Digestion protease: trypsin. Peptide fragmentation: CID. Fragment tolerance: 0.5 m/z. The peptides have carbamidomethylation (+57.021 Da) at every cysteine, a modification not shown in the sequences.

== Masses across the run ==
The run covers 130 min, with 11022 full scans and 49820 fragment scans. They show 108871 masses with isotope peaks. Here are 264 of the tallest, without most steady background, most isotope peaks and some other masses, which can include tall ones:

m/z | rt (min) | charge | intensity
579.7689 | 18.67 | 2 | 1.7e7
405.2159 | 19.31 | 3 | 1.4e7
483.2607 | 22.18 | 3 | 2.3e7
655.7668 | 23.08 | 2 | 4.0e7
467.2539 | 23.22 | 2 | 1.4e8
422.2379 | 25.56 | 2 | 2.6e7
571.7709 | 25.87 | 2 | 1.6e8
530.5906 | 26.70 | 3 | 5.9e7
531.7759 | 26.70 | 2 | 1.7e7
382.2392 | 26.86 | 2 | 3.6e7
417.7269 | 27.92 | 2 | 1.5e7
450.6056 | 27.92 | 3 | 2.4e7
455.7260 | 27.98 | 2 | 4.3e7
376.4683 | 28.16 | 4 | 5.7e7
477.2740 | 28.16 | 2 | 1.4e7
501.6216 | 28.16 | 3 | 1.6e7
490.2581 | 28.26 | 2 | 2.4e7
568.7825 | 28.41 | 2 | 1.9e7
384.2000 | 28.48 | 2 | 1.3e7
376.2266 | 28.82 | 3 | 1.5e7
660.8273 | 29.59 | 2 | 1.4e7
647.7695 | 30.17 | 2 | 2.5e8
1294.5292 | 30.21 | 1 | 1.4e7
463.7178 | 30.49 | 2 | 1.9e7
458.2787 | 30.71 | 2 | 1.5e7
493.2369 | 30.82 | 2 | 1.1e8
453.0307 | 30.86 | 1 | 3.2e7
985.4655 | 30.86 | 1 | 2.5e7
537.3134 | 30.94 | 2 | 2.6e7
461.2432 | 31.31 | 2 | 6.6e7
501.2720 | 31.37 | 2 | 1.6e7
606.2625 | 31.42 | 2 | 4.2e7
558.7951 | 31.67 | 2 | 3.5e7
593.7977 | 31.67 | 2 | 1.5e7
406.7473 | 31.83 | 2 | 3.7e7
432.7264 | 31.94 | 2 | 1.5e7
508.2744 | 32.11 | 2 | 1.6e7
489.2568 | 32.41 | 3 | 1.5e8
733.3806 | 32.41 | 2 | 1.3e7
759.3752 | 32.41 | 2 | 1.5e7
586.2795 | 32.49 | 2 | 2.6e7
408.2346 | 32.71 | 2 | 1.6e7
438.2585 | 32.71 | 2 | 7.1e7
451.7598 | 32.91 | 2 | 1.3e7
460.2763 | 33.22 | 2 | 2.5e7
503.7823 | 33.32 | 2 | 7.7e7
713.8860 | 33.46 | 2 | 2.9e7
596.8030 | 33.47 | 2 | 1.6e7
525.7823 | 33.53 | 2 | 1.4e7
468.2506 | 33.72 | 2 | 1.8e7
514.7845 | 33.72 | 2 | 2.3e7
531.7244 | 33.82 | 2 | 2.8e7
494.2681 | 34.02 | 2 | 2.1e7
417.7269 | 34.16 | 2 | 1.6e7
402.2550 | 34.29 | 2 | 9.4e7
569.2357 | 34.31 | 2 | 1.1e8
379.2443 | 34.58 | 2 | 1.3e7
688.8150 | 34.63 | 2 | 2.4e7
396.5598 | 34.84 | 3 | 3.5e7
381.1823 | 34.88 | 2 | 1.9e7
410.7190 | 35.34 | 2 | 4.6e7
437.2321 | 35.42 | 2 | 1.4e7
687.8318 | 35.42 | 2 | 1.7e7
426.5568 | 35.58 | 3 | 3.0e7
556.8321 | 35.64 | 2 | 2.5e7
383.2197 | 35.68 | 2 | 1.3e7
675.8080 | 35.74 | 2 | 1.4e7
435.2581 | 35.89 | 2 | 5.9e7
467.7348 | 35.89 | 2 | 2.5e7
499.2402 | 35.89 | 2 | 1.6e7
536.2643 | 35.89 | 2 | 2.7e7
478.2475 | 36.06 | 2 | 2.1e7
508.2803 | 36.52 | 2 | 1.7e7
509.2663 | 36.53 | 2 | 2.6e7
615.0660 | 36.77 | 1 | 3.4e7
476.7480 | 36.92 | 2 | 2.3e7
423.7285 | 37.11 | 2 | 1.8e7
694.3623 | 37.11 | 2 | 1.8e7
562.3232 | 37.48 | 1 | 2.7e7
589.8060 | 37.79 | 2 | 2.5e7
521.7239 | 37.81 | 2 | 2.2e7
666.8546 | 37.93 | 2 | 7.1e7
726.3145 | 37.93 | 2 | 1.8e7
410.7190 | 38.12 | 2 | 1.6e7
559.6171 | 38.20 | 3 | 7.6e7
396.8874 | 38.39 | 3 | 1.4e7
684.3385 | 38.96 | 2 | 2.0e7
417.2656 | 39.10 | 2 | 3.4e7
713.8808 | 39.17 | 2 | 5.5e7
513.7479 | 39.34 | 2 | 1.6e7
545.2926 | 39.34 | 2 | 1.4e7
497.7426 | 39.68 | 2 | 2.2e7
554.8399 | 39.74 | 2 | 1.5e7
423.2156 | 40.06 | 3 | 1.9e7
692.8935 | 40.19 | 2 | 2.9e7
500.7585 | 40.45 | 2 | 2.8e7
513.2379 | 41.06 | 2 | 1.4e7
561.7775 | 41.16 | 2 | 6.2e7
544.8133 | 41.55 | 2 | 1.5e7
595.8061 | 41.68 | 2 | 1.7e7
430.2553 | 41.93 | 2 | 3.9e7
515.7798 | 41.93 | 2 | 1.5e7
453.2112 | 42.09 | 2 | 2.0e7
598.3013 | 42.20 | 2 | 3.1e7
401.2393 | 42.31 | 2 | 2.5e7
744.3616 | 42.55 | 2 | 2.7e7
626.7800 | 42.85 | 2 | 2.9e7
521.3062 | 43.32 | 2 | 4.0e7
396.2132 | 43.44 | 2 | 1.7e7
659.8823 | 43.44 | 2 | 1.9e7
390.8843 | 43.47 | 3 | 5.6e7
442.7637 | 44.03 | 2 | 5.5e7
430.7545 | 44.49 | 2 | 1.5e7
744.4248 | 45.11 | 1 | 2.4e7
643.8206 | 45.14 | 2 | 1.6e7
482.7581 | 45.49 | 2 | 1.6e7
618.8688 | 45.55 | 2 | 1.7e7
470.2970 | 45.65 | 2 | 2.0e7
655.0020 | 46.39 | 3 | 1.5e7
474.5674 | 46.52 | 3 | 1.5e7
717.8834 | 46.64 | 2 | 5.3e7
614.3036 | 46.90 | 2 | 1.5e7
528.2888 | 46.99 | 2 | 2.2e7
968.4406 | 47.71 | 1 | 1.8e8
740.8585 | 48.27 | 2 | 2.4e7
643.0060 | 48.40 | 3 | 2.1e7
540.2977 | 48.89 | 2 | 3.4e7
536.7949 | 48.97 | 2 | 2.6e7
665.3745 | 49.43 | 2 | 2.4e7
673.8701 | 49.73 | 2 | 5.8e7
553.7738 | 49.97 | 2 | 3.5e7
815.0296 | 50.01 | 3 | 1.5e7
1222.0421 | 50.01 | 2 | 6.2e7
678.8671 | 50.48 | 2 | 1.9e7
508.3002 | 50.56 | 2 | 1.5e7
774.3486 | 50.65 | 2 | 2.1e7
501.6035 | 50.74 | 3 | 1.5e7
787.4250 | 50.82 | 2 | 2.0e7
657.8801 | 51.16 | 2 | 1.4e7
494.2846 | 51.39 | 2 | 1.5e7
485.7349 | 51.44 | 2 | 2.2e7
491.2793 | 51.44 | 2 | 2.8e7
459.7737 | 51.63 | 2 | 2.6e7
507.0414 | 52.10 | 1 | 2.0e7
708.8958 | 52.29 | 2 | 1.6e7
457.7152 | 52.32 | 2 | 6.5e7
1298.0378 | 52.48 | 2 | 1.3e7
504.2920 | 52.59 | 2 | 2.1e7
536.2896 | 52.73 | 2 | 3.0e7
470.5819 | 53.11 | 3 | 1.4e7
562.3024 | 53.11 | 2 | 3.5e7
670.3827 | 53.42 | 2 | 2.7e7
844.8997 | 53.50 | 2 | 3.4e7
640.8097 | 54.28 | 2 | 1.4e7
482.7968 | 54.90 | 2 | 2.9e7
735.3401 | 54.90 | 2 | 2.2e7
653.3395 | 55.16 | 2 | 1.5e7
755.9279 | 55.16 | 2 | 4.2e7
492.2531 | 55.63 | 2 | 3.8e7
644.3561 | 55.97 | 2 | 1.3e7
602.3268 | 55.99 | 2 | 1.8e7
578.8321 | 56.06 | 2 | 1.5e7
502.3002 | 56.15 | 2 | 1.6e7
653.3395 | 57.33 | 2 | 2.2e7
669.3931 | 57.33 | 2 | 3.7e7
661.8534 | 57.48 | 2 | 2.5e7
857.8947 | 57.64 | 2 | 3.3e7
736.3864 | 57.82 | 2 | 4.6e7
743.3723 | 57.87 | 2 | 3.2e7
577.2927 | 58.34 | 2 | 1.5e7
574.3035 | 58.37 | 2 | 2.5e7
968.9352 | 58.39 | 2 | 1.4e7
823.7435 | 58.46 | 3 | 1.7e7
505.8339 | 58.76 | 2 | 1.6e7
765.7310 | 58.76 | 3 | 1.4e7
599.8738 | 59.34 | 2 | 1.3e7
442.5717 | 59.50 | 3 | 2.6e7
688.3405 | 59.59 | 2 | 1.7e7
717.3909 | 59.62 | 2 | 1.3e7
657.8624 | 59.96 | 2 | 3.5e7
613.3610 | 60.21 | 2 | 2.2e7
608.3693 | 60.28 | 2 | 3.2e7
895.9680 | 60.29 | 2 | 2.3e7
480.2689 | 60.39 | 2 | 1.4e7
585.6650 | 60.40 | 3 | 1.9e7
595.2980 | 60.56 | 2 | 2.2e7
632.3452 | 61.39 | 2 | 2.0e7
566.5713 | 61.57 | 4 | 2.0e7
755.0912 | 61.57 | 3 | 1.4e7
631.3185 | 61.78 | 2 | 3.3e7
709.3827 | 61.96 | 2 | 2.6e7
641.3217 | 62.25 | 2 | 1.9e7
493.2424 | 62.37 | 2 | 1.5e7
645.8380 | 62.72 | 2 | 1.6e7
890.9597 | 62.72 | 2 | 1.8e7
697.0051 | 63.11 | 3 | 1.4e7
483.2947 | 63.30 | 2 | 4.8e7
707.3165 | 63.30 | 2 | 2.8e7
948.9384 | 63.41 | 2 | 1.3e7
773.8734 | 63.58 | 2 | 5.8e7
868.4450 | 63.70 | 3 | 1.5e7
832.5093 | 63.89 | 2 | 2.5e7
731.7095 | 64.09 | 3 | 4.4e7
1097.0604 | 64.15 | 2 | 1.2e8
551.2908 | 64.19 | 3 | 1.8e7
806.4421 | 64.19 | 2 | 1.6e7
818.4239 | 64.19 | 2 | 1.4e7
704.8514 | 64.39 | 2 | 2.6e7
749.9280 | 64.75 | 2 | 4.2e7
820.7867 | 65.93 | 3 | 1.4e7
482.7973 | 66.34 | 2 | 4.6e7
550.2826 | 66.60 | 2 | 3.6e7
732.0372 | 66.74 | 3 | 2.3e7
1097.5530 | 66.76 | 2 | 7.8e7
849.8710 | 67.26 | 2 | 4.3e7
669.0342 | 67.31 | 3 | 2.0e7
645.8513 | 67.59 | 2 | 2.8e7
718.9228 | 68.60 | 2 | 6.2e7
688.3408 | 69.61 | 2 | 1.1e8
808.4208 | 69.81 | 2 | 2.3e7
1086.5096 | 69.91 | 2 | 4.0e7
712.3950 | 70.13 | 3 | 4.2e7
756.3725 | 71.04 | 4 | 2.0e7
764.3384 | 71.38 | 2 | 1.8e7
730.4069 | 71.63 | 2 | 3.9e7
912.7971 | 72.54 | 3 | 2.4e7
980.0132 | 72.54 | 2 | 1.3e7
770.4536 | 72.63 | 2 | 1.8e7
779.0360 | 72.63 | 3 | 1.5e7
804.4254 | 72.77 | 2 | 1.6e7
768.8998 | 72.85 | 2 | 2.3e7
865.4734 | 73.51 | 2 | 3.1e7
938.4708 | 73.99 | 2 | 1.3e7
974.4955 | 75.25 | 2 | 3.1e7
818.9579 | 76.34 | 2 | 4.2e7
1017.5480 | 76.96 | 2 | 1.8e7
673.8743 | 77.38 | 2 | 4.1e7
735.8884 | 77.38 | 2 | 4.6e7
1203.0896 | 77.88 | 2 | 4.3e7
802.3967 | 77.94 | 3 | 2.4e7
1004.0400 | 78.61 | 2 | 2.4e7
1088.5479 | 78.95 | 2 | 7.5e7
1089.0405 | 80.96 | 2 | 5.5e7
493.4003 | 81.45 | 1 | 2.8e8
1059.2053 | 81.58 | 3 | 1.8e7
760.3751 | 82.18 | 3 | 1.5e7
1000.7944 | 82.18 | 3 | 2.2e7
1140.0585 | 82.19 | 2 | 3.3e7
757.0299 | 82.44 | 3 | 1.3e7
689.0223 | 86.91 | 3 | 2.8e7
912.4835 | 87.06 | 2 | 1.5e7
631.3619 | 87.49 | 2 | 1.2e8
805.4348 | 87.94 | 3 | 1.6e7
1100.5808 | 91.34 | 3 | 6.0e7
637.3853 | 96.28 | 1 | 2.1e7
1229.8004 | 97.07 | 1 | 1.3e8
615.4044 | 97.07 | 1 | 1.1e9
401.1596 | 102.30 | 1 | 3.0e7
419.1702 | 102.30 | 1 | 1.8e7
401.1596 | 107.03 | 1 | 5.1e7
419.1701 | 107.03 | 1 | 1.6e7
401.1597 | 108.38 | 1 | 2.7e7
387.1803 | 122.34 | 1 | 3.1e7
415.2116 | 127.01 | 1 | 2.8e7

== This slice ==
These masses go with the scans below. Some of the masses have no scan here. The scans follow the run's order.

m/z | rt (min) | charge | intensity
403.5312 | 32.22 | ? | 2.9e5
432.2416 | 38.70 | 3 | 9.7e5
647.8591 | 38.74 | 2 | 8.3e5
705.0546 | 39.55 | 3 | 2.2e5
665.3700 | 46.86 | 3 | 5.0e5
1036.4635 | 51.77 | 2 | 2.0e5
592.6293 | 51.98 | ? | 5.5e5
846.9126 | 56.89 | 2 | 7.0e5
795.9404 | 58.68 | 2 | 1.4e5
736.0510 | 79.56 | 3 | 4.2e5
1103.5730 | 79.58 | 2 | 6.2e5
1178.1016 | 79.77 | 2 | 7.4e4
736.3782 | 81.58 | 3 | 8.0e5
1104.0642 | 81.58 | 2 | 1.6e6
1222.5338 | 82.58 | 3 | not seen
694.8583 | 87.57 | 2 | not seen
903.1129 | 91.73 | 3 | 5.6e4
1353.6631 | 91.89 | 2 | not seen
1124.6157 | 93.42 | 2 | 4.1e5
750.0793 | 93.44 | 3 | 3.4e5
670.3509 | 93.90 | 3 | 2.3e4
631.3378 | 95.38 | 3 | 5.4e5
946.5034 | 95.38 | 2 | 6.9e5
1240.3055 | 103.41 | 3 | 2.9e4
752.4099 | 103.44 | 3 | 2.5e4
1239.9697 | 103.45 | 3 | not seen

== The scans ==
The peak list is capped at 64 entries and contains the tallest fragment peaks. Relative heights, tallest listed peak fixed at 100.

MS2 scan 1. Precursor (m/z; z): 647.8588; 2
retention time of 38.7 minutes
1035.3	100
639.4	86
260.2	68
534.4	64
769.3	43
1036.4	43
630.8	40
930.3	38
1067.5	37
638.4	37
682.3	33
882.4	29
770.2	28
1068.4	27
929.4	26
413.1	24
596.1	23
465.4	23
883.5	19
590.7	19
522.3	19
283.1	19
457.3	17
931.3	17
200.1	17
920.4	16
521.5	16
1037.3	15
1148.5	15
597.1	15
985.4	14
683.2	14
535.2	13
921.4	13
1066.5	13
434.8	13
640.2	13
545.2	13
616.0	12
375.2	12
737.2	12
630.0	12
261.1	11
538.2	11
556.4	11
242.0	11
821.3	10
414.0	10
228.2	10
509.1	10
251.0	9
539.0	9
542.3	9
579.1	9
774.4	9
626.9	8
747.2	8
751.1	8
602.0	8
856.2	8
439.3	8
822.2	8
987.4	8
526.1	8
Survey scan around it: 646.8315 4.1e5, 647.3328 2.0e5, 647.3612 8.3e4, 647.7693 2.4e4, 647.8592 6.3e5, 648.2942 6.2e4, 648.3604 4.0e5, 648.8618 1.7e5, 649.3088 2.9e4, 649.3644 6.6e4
Putative IDs:
1. NINALSHAVDLK - 99%
Peaks accounted for:
mz,ion
200.1,a2
242.0,y2-H2O
260.2,y2
375.2,y3
413.1,b4
526.1,b5
534.4,y10^2+
545.2,y5
596.1,b6-NH3
638.4,p-H2O^2+
682.3,y6
683.2,y6 isotope
769.3,y7
821.3,b8
882.4,y8
883.5,y8 isotope
920.4,b9
1035.3,b10
1036.4,b10 isotope
1067.5,y10
1068.4,y10 isotope
1148.5,b11

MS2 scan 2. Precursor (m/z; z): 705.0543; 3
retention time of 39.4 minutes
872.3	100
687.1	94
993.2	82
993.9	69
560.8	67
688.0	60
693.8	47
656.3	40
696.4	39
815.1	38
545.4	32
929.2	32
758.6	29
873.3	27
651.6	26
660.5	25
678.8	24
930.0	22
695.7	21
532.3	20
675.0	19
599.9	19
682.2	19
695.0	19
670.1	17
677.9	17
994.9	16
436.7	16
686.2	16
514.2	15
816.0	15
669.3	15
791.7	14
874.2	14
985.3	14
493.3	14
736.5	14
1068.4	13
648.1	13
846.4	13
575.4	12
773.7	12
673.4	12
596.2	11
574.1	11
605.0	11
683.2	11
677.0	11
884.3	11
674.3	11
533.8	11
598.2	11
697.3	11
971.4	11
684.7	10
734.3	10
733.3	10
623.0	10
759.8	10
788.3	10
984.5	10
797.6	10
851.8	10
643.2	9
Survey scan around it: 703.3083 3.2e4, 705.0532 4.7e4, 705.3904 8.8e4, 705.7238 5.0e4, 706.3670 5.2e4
Putative IDs:
1. KQDIIITGASTLPKDEVER - 99%
Peaks accounted for:
mz,ion
514.2,b10^2+ or y4-H2O
532.3,y4
623.0,y11^2+
651.6,y12^2+
670.1,b13^2+
734.3,b14^2+
758.6,y14^2+
791.7,b15^2+
815.1,y15^2+
872.3,y7
873.3,y7 isotope
929.2,y17^2+
993.2,y18^2+

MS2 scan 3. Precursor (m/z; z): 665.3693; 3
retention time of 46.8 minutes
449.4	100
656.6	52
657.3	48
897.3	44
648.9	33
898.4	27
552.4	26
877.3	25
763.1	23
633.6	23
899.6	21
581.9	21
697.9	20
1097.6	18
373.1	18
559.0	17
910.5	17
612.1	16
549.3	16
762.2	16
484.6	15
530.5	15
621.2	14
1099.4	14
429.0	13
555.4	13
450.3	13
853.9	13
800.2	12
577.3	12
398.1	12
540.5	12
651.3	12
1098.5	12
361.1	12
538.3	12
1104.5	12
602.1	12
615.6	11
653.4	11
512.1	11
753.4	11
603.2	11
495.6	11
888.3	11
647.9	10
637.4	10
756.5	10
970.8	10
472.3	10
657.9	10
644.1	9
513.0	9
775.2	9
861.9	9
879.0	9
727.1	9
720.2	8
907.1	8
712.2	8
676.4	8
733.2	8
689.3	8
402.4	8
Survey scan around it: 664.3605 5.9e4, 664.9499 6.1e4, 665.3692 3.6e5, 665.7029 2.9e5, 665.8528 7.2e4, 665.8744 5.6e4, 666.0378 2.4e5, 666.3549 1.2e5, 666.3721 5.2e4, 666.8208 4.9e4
Putative IDs:
1. KIGVIGWGSQAPAQAQNLR - 99%
Peaks accounted for:
mz,ion
398.1,b4
402.4,y3
449.4,y8^2+ or b9^2+
633.6,b13^2+
800.2,y7
853.9,b17^2+
897.3,y8
910.5,b18^2+
1097.6,b11
1098.5,b11 isotope

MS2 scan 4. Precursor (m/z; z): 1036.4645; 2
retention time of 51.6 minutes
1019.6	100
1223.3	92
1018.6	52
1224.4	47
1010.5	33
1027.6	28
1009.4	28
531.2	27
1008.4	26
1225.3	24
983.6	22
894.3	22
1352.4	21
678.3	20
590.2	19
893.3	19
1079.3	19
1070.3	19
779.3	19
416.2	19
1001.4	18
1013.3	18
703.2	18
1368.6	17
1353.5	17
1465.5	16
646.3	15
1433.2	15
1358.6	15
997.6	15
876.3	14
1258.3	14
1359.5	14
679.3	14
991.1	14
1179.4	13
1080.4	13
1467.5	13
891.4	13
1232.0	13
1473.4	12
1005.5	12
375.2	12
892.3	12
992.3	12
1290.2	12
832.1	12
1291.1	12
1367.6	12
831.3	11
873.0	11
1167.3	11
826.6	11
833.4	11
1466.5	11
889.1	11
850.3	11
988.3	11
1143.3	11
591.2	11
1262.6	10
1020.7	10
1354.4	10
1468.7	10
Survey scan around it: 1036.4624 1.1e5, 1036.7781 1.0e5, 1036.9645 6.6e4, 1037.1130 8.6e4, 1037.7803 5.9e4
Putative IDs:
1. QYEGELEGSADNTFDLQR - 99%
Peaks accounted for:
mz,ion
416.2,y3
531.2,y4
590.2,b5-NH3
678.3,y5
703.2,b6-NH3
779.3,y6
831.3,b7-H2O
832.1,b7-NH3
876.3,y7-NH3
893.3,y7
1008.4,y8
1027.6,p-H2O^2+
1079.3,y9
1080.4,y9 isotope
1179.4,b11
1223.3,y11
1224.4,y11 isotope
1352.4,y12
1353.5,y12 isotope
1465.5,y13
1466.5,y13 isotope

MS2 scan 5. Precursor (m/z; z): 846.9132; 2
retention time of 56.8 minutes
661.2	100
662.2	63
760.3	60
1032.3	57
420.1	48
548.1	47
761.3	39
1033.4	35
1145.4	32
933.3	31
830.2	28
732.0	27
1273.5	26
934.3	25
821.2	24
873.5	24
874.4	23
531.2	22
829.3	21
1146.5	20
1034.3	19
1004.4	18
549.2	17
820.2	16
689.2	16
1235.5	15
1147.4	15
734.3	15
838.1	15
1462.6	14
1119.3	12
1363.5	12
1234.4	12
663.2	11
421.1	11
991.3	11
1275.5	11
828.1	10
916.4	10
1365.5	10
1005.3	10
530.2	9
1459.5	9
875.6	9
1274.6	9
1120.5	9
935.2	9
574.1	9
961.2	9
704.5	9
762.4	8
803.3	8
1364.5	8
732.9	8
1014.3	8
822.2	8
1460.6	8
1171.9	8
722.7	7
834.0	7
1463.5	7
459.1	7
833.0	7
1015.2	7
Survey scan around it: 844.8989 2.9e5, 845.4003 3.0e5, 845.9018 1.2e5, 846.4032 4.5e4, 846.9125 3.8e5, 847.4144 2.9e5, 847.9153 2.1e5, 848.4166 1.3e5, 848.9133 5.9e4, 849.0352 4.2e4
Putative IDs:
1. VMVEDDMLVIQGESK - 99%
Peaks accounted for:
mz,ion
420.1,y4
421.1,y4 isotope
459.1,b4
530.2,y5-H2O
531.2,y5-NH3
548.1,y5
549.2,y5 isotope
574.1,b5
661.2,y6
689.2,b6
722.7,y13-H2O^2+
732.0,y13^2+
760.3,y7
820.2,b7
873.5,y8
933.3,b8
1004.4,y9
1005.3,y9 isotope
1014.3,b9-H2O
1032.3,b9
1033.4,b9 isotope
1119.3,y10
1120.5,y10 isotope
1145.4,b10
1146.5,b10 isotope
1234.4,y11
1273.5,b11
1274.6,b11 isotope
1363.5,y12
1364.5,y12 isotope
1459.5,b13
1460.6,b13 isotope
1462.6,y13
1463.5,y13 isotope

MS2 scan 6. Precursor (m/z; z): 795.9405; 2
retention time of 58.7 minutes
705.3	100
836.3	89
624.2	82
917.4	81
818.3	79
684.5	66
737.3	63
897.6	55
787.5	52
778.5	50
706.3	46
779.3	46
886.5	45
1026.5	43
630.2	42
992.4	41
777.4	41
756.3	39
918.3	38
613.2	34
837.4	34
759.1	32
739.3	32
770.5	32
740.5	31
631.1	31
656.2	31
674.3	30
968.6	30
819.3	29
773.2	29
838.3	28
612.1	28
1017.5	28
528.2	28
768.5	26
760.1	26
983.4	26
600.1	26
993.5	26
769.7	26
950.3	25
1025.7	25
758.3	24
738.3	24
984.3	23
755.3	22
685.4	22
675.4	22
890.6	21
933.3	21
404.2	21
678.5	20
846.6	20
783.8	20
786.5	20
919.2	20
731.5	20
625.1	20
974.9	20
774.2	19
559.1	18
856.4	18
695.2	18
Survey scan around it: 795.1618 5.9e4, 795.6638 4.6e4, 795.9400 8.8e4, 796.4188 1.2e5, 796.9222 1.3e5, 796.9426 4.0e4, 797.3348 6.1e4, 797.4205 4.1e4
Putative IDs:
1. FLVQSVVLPDGTSTK - 90%
Peaks accounted for:
mz,ion
656.2,b6-H2O
674.3,b6
705.3,y7
706.3,y7 isotope
818.3,y8
819.3,y8 isotope
886.5,b8
917.4,y9
918.3,y9 isotope
983.4,b9

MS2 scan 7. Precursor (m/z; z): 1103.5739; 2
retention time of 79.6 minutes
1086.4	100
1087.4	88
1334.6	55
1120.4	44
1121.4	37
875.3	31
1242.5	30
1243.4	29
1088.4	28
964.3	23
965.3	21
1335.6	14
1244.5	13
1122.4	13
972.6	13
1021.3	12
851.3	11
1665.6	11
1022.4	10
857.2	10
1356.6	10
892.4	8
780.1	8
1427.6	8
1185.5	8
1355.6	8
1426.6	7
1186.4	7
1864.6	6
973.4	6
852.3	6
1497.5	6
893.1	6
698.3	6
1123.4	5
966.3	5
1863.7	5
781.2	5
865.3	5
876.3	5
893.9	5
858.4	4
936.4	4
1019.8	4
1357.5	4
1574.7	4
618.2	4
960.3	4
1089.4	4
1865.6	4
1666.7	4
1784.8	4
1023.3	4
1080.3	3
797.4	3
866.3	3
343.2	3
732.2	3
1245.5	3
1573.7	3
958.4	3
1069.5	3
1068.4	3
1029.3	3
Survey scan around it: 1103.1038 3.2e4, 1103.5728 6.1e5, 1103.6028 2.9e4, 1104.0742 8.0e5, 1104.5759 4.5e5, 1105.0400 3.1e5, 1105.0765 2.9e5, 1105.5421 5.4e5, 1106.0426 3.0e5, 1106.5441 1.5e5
Putative IDs:
1. VYCPLFAIGVPGDFNGGVPVK - 90%
Peaks accounted for:
mz,ion
343.2,y3
780.1,b6
781.2,b6 isotope
851.3,b7
852.3,b7 isotope
892.4,y18^2+
936.4,a8
964.3,b8
972.6,y19^2+
1021.3,b9
1068.4,y11-H2O
1069.5,y11-NH3
1086.4,y11
1120.4,b10
1121.4,b10 isotope
1185.5,y12
1186.4,y12 isotope
1242.5,y13
1243.4,y13 isotope
1355.6,y14
1426.6,y15
1573.7,y16
1863.7,b18
1864.6,b18 isotope

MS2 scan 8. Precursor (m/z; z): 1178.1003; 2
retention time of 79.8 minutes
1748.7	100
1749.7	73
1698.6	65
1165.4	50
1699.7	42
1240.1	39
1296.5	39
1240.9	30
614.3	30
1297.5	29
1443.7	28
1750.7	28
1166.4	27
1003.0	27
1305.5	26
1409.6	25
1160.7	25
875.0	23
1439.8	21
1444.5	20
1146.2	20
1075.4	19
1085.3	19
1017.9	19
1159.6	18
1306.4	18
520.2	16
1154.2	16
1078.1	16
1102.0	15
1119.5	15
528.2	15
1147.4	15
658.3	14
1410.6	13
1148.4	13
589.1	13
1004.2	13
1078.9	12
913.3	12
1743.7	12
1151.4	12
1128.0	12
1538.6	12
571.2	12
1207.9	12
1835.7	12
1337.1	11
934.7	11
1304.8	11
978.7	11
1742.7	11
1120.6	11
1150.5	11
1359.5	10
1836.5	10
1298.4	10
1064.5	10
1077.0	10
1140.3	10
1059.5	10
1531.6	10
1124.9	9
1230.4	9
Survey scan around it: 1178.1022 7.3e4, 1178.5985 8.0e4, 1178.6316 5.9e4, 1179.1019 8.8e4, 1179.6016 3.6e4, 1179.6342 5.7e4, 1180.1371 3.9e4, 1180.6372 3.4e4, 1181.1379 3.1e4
Putative IDs:
1. SIGYSVPLEIMPSGQFEPLYK - 90%
Peaks accounted for:
mz,ion
520.2,y4
589.1,b6-H2O
875.0,y15^2+
1059.5,b10
1078.1,y19^2+
1165.4,y10
1166.4,y10 isotope
1296.5,y11
1297.5,y11 isotope
1409.6,y12
1410.6,y12 isotope
1538.6,y13
1748.7,y15
1749.7,y15 isotope
1835.7,b17
1836.5,b17 isotope

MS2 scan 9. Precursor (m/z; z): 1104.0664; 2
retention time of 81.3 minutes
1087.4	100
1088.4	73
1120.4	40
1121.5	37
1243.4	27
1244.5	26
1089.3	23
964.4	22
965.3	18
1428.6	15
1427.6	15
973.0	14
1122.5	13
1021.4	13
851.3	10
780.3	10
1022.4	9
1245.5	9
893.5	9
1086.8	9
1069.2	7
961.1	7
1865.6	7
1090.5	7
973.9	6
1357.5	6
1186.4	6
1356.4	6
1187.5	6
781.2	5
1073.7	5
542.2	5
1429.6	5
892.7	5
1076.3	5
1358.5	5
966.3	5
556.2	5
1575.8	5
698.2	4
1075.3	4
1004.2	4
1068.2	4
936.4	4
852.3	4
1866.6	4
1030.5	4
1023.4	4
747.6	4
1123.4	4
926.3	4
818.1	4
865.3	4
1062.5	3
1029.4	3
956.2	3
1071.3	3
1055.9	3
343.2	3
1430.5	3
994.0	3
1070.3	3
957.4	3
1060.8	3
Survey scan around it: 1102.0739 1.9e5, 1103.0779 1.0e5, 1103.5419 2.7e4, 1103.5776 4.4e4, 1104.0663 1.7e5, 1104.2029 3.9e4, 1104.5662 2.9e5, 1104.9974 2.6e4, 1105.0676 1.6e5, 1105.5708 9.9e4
Compared with scan 7, this peptide measures about 0.98 Da heavier. Recurring here: scan 7's b6, b7, b8, b9, b10, y3 and y19^2+.
Putative IDs:
1. VYCPLFAIGVPGDFN(deam)GGVPVK - 95%
Peaks accounted for:
mz,ion
343.2,y3
556.2,y6
780.3,b6
781.2,b6 isotope
851.3,b7
852.3,b7 isotope
893.5,y18^2+
936.4,a8
964.4,b8
973.0,y19^2+
1021.4,b9
1022.4,b9 isotope
1087.4,y11
1088.4,y11 isotope
1120.4,b10
1186.4,y12
1243.4,y13
1244.5,y13 isotope
1427.6,y15
1428.6,y15 isotope

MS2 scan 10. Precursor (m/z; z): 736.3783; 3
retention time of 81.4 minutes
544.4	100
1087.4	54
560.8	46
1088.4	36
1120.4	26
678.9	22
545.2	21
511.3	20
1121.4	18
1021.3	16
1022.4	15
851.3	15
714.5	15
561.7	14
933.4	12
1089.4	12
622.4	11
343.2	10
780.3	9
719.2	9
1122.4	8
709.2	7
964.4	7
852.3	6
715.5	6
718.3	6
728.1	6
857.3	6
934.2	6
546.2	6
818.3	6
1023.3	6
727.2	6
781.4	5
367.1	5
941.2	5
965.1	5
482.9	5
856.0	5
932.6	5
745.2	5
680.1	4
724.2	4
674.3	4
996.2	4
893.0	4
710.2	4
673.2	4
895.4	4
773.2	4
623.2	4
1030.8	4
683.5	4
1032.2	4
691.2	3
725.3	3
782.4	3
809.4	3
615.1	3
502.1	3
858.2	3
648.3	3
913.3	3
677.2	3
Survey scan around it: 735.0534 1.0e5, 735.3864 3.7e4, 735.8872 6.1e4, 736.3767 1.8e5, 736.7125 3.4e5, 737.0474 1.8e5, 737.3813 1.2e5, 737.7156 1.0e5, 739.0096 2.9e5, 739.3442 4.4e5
The same neutral mass as scan 9, at another charge and at about the same time. The peaks in common include that scan's b6, b7, b8, b9, b10, y3, y11 and y18^2+.
Putative IDs:
1. VYCPLFAIGVPGDFN(deam)GGVPVK - 85%
Peaks accounted for:
mz,ion
343.2,y3
502.1,b4-H2O
511.3,b9^2+
544.4,y11^2+
560.8,b10^2+
622.4,y13^2+
678.9,y14^2+
714.5,y15^2+
780.3,b6
781.4,b6 isotope
818.3,y8
851.3,b7
852.3,b7 isotope
893.0,y18^2+
933.4,y9
934.2,y9 isotope
964.4,b8
1021.3,b9
1087.4,y11
1088.4,y11 isotope
1120.4,b10
1121.4,b10 isotope

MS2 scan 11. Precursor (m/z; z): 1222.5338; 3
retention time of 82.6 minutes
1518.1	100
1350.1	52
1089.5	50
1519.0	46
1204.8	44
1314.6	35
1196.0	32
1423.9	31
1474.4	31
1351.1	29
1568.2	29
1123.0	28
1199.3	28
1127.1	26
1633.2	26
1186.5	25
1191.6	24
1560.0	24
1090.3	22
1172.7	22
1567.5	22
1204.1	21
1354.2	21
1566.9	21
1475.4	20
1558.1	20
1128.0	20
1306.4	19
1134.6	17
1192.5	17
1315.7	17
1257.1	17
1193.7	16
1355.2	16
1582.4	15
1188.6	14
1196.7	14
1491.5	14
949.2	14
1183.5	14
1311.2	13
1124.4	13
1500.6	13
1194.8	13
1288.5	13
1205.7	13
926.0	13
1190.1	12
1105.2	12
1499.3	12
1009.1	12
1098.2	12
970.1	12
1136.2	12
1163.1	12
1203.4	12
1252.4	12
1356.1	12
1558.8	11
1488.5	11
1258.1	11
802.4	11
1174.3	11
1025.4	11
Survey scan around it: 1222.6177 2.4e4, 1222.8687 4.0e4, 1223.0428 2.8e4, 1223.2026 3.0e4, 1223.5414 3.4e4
Putative IDs:
1. ATGATMVSTFADMEGEETFDSSFLGHADEVVEER - 90%
Peaks accounted for:
mz,ion
802.4,b9-H2O
1127.1,y20^2+
1191.6,y21^2+
1257.1,y22^2+
1314.6,y23^2+
1350.1,y24^2+
1423.9,y25^2+
1474.4,y26^2+
1518.1,b29^2+ or y27^2+
1567.5,y28^2+ or b30^2+

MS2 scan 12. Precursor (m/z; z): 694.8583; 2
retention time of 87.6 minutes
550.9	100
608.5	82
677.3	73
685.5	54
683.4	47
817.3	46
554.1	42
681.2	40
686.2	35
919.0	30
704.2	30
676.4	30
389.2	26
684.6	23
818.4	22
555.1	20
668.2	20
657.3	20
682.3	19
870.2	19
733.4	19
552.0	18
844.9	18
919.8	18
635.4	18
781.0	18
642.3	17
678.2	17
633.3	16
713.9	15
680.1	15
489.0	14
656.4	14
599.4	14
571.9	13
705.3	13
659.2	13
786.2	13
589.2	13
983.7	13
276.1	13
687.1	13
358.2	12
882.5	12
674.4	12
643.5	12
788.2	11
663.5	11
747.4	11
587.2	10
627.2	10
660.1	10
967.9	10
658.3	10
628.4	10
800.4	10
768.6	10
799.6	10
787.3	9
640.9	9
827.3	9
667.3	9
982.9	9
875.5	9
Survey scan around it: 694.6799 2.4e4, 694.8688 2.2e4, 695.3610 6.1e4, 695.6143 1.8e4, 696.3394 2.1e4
Putative IDs:
1. (ac)-MDPSVLDSIITR - 99%
Peaks accounted for:
mz,ion
276.1,y2
389.2,y3
550.9,y10^2+
554.1,b5-H2O
555.1,b5-H2O isotope
589.2,y5
608.5,y11^2+
667.3,b6-H2O
685.5,p-H2O^2+
704.2,y6
705.3,y6 isotope
800.4,b7
817.3,y7
818.4,y7 isotope

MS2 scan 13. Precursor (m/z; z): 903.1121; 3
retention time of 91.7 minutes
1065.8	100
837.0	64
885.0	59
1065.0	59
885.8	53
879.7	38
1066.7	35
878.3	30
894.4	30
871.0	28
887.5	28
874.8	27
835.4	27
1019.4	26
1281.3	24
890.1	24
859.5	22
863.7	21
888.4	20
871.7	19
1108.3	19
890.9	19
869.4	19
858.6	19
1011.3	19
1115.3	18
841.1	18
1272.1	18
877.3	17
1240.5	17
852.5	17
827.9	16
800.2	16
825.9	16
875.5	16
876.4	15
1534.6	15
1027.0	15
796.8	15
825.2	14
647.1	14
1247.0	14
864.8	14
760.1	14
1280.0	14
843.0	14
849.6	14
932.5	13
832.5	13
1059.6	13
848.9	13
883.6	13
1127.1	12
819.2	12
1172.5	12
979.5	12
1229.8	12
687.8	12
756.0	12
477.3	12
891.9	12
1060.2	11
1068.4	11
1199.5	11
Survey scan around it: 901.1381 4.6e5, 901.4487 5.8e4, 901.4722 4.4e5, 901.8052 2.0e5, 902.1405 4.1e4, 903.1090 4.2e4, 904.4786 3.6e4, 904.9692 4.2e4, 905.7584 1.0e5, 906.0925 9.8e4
Putative IDs:
1. NVSSWNESMDALSIGINQLGLSGWK isolated at M+1 - 75%
Peaks accounted for:
mz,ion
477.3,y4
1172.5,y11
1247.0,y23^2+
1534.6,b14

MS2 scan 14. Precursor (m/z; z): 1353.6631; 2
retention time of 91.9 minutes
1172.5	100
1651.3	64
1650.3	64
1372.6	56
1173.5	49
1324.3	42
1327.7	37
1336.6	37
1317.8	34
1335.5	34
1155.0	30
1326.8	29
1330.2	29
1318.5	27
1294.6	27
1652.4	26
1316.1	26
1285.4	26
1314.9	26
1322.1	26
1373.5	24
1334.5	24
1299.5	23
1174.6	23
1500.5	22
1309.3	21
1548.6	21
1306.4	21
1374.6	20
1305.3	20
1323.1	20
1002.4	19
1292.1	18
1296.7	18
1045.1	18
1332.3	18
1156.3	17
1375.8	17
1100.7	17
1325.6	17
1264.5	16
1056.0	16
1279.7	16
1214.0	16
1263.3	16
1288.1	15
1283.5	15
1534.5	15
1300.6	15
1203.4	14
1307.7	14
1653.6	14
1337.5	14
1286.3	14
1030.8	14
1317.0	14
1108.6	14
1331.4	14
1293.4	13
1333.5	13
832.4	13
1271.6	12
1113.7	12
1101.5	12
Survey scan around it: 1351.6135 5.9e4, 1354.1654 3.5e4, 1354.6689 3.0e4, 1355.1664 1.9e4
Putative IDs:
1. NVSSWNESMDALSIGINQLGLSGWK - 90%
Peaks accounted for:
mz,ion
1002.4,y9
1172.5,y11
1173.5,y11 isotope
1203.4,b11-H2O
1285.4,y12
1286.3,y12 isotope
1296.7,y24^2+
1334.5,b12
1372.6,y13
1373.5,y13 isotope
1534.5,b14

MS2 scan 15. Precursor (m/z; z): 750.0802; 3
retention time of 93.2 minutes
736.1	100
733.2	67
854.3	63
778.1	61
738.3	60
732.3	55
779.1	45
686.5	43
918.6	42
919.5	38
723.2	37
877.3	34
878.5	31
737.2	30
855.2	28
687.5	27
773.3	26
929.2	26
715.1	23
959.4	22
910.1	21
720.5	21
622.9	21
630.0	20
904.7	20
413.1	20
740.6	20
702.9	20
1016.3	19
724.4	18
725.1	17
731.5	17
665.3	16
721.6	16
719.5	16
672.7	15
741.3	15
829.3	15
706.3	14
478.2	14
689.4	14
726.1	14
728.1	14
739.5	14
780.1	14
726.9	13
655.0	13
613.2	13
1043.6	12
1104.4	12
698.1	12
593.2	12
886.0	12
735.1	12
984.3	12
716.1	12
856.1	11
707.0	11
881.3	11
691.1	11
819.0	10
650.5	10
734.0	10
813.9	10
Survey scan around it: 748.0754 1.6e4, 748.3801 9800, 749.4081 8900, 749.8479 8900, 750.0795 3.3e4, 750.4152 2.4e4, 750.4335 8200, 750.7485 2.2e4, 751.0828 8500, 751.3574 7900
Putative IDs:
1. GLIEPISSTFVNLVNADFIAK - 90%
Peaks accounted for:
mz,ion
413.1,b4
478.2,y4
593.2,y5
686.5,b13^2+
736.1,b14^2+
778.1,y7
877.3,y8
886.0,b17^2+
918.6,y17^2+
959.4,b18^2+
1104.4,y10

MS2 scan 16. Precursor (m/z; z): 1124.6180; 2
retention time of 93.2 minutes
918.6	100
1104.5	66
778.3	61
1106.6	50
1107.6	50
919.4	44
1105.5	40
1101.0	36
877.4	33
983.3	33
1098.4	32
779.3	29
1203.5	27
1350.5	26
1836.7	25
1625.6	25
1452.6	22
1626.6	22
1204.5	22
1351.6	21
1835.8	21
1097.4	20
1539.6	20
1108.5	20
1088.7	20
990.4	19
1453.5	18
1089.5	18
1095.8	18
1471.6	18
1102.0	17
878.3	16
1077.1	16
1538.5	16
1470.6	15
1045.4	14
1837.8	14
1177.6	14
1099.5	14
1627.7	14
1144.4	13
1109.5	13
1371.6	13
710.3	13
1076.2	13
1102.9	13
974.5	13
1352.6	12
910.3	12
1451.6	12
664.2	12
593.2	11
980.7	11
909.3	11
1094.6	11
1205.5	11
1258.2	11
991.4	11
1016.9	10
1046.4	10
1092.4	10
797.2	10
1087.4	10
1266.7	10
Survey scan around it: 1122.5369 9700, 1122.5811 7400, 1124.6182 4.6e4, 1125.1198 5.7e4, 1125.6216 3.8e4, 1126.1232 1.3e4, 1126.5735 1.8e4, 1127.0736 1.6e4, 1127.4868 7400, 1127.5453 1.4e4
Same neutral mass as scan 15, in a different charge state and at about the same time. The peaks in common include that scan's y5, y7, y8, y10 and y17^2+.
Putative IDs:
1. GLIEPISSTFVNLVNADFIAK - 99%
Peaks accounted for:
mz,ion
593.2,y5
664.2,y6
710.3,b7
778.3,y7
797.2,b8
877.4,y8
878.3,y8 isotope
918.6,y17^2+
983.3,y18^2+
990.4,y9
991.4,y9 isotope
1045.4,b10
1046.4,b10 isotope
1104.5,y10
1105.5,y10 isotope
1144.4,b11
1203.5,y11
1204.5,y11 isotope
1350.5,y12
1351.6,y12 isotope
1371.6,b13
1451.6,y13
1452.6,b14-H2O
1453.5,b14-H2O isotope
1470.6,b14
1538.5,y14
1625.6,y15
1626.6,y15 isotope
1835.8,y17
1836.7,y17 isotope

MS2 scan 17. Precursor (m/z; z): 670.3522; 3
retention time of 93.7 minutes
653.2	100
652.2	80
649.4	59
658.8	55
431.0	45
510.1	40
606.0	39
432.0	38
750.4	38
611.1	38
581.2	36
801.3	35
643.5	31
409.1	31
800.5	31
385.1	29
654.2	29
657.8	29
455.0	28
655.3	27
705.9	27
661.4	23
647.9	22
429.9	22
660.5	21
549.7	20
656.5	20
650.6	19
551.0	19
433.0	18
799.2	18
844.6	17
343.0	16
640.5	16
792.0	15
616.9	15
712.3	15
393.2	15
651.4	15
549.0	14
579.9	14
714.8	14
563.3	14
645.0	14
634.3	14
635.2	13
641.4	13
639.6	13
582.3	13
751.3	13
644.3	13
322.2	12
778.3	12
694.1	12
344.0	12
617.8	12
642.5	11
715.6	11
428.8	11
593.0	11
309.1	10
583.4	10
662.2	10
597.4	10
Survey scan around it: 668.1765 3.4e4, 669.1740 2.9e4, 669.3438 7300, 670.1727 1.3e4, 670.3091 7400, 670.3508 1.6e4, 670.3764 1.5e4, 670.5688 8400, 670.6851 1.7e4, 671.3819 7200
Putative IDs:
1. DKLDEIQAALLSMATSFR - 90%
Peaks accounted for:
mz,ion
322.2,y2
409.1,y3
510.1,y4
549.0,y10^2+ or b10^2+
581.2,y5
582.3,y5 isotope
606.0,b11^2+
649.4,b12^2+
712.3,y6
714.8,b13^2+
750.4,b14^2+
799.2,y7
801.3,b15^2+
844.6,b16^2+

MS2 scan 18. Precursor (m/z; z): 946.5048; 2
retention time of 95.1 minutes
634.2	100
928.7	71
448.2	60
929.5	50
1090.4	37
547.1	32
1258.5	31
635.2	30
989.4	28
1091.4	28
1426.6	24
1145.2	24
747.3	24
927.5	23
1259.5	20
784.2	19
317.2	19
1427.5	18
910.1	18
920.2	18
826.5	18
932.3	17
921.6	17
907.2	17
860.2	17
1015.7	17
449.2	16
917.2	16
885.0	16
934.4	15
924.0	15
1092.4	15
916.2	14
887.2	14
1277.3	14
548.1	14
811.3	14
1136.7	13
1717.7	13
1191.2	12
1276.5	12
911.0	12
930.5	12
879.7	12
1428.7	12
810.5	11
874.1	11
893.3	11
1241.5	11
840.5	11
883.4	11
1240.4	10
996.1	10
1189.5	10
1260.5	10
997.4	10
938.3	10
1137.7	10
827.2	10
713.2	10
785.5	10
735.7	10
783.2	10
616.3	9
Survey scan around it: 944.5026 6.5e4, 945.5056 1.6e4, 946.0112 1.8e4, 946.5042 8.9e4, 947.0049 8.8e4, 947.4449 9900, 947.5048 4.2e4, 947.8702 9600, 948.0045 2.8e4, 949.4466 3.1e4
Putative IDs:
1. AALSAMASVTEILSVMAAR - 99%
Peaks accounted for:
mz,ion
317.2,y3
448.2,y4
449.2,y4 isotope
547.1,y5
548.1,y5 isotope
616.3,b7
634.2,y6
635.2,y6 isotope
747.3,y7
784.2,b9-H2O
860.2,y8
989.4,y9
1090.4,y10
1091.4,y10 isotope
1189.5,y11
1240.4,b13-H2O
1258.5,b13
1259.5,b13 isotope
1276.5,y12
1426.6,b15-H2O
1427.5,b15-H2O isotope
1717.7,b18

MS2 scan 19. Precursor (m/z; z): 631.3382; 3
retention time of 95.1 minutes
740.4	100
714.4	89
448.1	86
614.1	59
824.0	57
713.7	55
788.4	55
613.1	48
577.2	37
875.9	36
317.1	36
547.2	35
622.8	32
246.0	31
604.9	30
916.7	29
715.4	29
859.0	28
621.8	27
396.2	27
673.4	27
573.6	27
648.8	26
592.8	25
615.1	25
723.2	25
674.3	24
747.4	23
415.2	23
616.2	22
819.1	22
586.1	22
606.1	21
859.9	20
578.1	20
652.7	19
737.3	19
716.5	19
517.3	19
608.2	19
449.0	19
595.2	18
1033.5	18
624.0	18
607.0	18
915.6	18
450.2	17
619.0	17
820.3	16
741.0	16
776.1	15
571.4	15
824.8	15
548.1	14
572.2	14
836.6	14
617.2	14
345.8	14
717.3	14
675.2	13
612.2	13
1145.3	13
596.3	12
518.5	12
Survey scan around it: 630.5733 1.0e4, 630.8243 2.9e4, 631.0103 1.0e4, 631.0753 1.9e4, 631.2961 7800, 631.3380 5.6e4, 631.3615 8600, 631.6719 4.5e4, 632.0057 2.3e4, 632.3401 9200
Same neutral mass as scan 18, in a different charge state and at about the same time. The peaks in common include that scan's y3, y4, y5 and y7.
Putative IDs:
1. AALSAMASVTEILSVMAAR - 99%
Peaks accounted for:
mz,ion
246.0,y2
317.1,y3
448.1,y4
449.0,y4 isotope
547.2,y5
548.1,y5 isotope
595.2,y11^2+
673.4,b14^2+
723.2,b15^2+
747.4,y7
788.4,b16^2+
819.1,y16^2+
824.0,b17^2+
875.9,y17^2+
1145.3,b12

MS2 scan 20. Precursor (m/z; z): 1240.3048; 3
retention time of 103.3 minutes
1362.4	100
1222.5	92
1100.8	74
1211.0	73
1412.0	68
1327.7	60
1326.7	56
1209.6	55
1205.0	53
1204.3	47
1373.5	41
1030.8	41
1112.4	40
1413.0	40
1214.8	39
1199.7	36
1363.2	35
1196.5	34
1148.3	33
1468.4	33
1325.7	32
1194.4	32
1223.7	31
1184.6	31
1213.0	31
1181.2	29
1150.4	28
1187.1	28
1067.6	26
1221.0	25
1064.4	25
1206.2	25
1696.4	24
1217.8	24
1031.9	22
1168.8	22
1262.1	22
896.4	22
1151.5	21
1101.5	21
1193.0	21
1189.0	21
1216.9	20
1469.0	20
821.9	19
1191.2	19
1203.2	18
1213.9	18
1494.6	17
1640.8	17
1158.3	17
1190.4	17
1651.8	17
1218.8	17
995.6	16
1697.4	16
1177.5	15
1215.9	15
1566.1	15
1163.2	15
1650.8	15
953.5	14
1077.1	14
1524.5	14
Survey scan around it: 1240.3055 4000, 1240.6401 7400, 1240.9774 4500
Putative IDs:
1. GGVLLDDLLVAEDLAAAETTTAALHAAAAAAASDTQPGR isolated at M+1 - 90%
Peaks accounted for:
mz,ion
896.4,b9
995.6,b10
1077.1,y23^2+
1112.4,y24^2+
1148.3,y25^2+
1205.0,y26^2+
1262.1,y27^2+
1326.7,y28^2+
1362.4,y29^2+
1373.5,b29^2+
1412.0,y30^2+
1468.4,y31^2+
1494.6,b15
1696.4,y35^2+

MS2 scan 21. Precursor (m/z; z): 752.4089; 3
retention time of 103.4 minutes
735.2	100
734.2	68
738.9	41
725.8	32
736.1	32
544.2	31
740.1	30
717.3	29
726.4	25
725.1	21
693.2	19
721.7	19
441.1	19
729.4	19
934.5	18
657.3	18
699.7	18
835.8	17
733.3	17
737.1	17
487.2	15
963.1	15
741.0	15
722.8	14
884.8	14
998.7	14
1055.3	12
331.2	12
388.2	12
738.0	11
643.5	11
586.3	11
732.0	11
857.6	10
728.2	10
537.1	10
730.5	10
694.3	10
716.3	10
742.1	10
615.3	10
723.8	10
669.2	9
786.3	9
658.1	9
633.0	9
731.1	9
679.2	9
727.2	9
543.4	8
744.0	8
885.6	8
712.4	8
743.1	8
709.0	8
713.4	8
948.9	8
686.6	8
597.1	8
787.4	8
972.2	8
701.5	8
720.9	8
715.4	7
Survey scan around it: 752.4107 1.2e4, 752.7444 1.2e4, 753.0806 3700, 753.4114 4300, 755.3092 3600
Putative IDs:
1. ASTVEAQEGVAIEIAEAVVGALK - 90%
Peaks accounted for:
mz,ion
331.2,y3
388.2,y4
586.3,y6
643.5,b13^2+
657.3,y7
658.1,y7 isotope
669.2,b7-H2O
720.9,y15^2+
735.2,b15^2+
786.3,y8
835.8,b17^2+
857.6,y9
884.8,y18^2+ or b18^2+
934.5,b19^2+
948.9,y19^2+
963.1,b20^2+
998.7,y20^2+ or b21^2+
1055.3,b22^2+

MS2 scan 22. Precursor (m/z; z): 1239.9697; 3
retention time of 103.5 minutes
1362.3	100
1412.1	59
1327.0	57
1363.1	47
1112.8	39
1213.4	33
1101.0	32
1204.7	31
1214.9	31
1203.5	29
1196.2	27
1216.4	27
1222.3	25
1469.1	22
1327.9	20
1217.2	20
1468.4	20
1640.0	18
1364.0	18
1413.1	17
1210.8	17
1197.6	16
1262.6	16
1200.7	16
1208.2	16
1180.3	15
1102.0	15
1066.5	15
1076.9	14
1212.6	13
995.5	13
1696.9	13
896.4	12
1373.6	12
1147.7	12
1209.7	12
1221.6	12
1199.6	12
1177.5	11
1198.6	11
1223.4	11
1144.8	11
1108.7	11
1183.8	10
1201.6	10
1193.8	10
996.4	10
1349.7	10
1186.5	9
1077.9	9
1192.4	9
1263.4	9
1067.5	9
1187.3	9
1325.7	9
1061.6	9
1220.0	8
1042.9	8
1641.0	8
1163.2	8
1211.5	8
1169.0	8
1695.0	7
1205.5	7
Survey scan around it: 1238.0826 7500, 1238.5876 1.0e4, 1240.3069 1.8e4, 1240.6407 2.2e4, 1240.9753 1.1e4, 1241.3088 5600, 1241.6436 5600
Putative IDs:
1. GGVLLDDLLVAEDLAAAETTTAALHAAAAAAASDTQPGR - 90%
Peaks accounted for:
mz,ion
896.4,b9
995.5,b10
996.4,b10 isotope
1066.5,b11
1067.5,b11 isotope
1076.9,y23^2+
1112.8,y24^2+
1169.0,y36^3+
1186.5,y13
1204.7,y26^2+
1222.3,b25-H2O^2+
1327.0,y28^2+
1362.3,y29^2+
1373.6,b29^2+
1412.1,y30^2+
1468.4,y31^2+
1640.0,y34^2+

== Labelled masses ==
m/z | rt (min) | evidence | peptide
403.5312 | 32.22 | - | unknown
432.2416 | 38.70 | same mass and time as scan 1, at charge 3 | NINALSHAVDLK
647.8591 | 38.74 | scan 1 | NINALSHAVDLK
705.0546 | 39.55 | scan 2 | KQDIIITGASTLPKDEVER
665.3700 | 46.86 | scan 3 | KIGVIGWGSQAPAQAQNLR
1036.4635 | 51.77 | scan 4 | QYEGELEGSADNTFDLQR
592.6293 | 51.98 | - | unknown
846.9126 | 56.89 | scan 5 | VMVEDDMLVIQGESK
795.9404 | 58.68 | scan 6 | FLVQSVVLPDGTSTK
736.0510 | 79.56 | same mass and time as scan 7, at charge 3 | VYCPLFAIGVPGDFNGGVPVK
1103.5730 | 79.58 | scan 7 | VYCPLFAIGVPGDFNGGVPVK
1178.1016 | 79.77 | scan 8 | SIGYSVPLEIMPSGQFEPLYK
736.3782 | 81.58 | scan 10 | VYCPLFAIGVPGDFN(deam)GGVPVK
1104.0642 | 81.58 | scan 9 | VYCPLFAIGVPGDFN(deam)GGVPVK
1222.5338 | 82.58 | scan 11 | ATGATMVSTFADMEGEETFDSSFLGHADEVVEER
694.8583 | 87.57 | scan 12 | (ac)-MDPSVLDSIITR
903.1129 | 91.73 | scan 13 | NVSSWNESMDALSIGINQLGLSGWK isolated at M+1 (uncertain)
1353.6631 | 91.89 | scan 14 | NVSSWNESMDALSIGINQLGLSGWK
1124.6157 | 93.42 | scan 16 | GLIEPISSTFVNLVNADFIAK
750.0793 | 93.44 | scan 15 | GLIEPISSTFVNLVNADFIAK
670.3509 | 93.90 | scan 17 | DKLDEIQAALLSMATSFR
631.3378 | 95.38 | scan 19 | AALSAMASVTEILSVMAAR
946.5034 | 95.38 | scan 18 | AALSAMASVTEILSVMAAR
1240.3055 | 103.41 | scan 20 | GGVLLDDLLVAEDLAAAETTTAALHAAAAAAASDTQPGR isolated at M+1
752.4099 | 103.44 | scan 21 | ASTVEAQEGVAIEIAEAVVGALK
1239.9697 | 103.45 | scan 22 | GGVLLDDLLVAEDLAAAETTTAALHAAAAAAASDTQPGR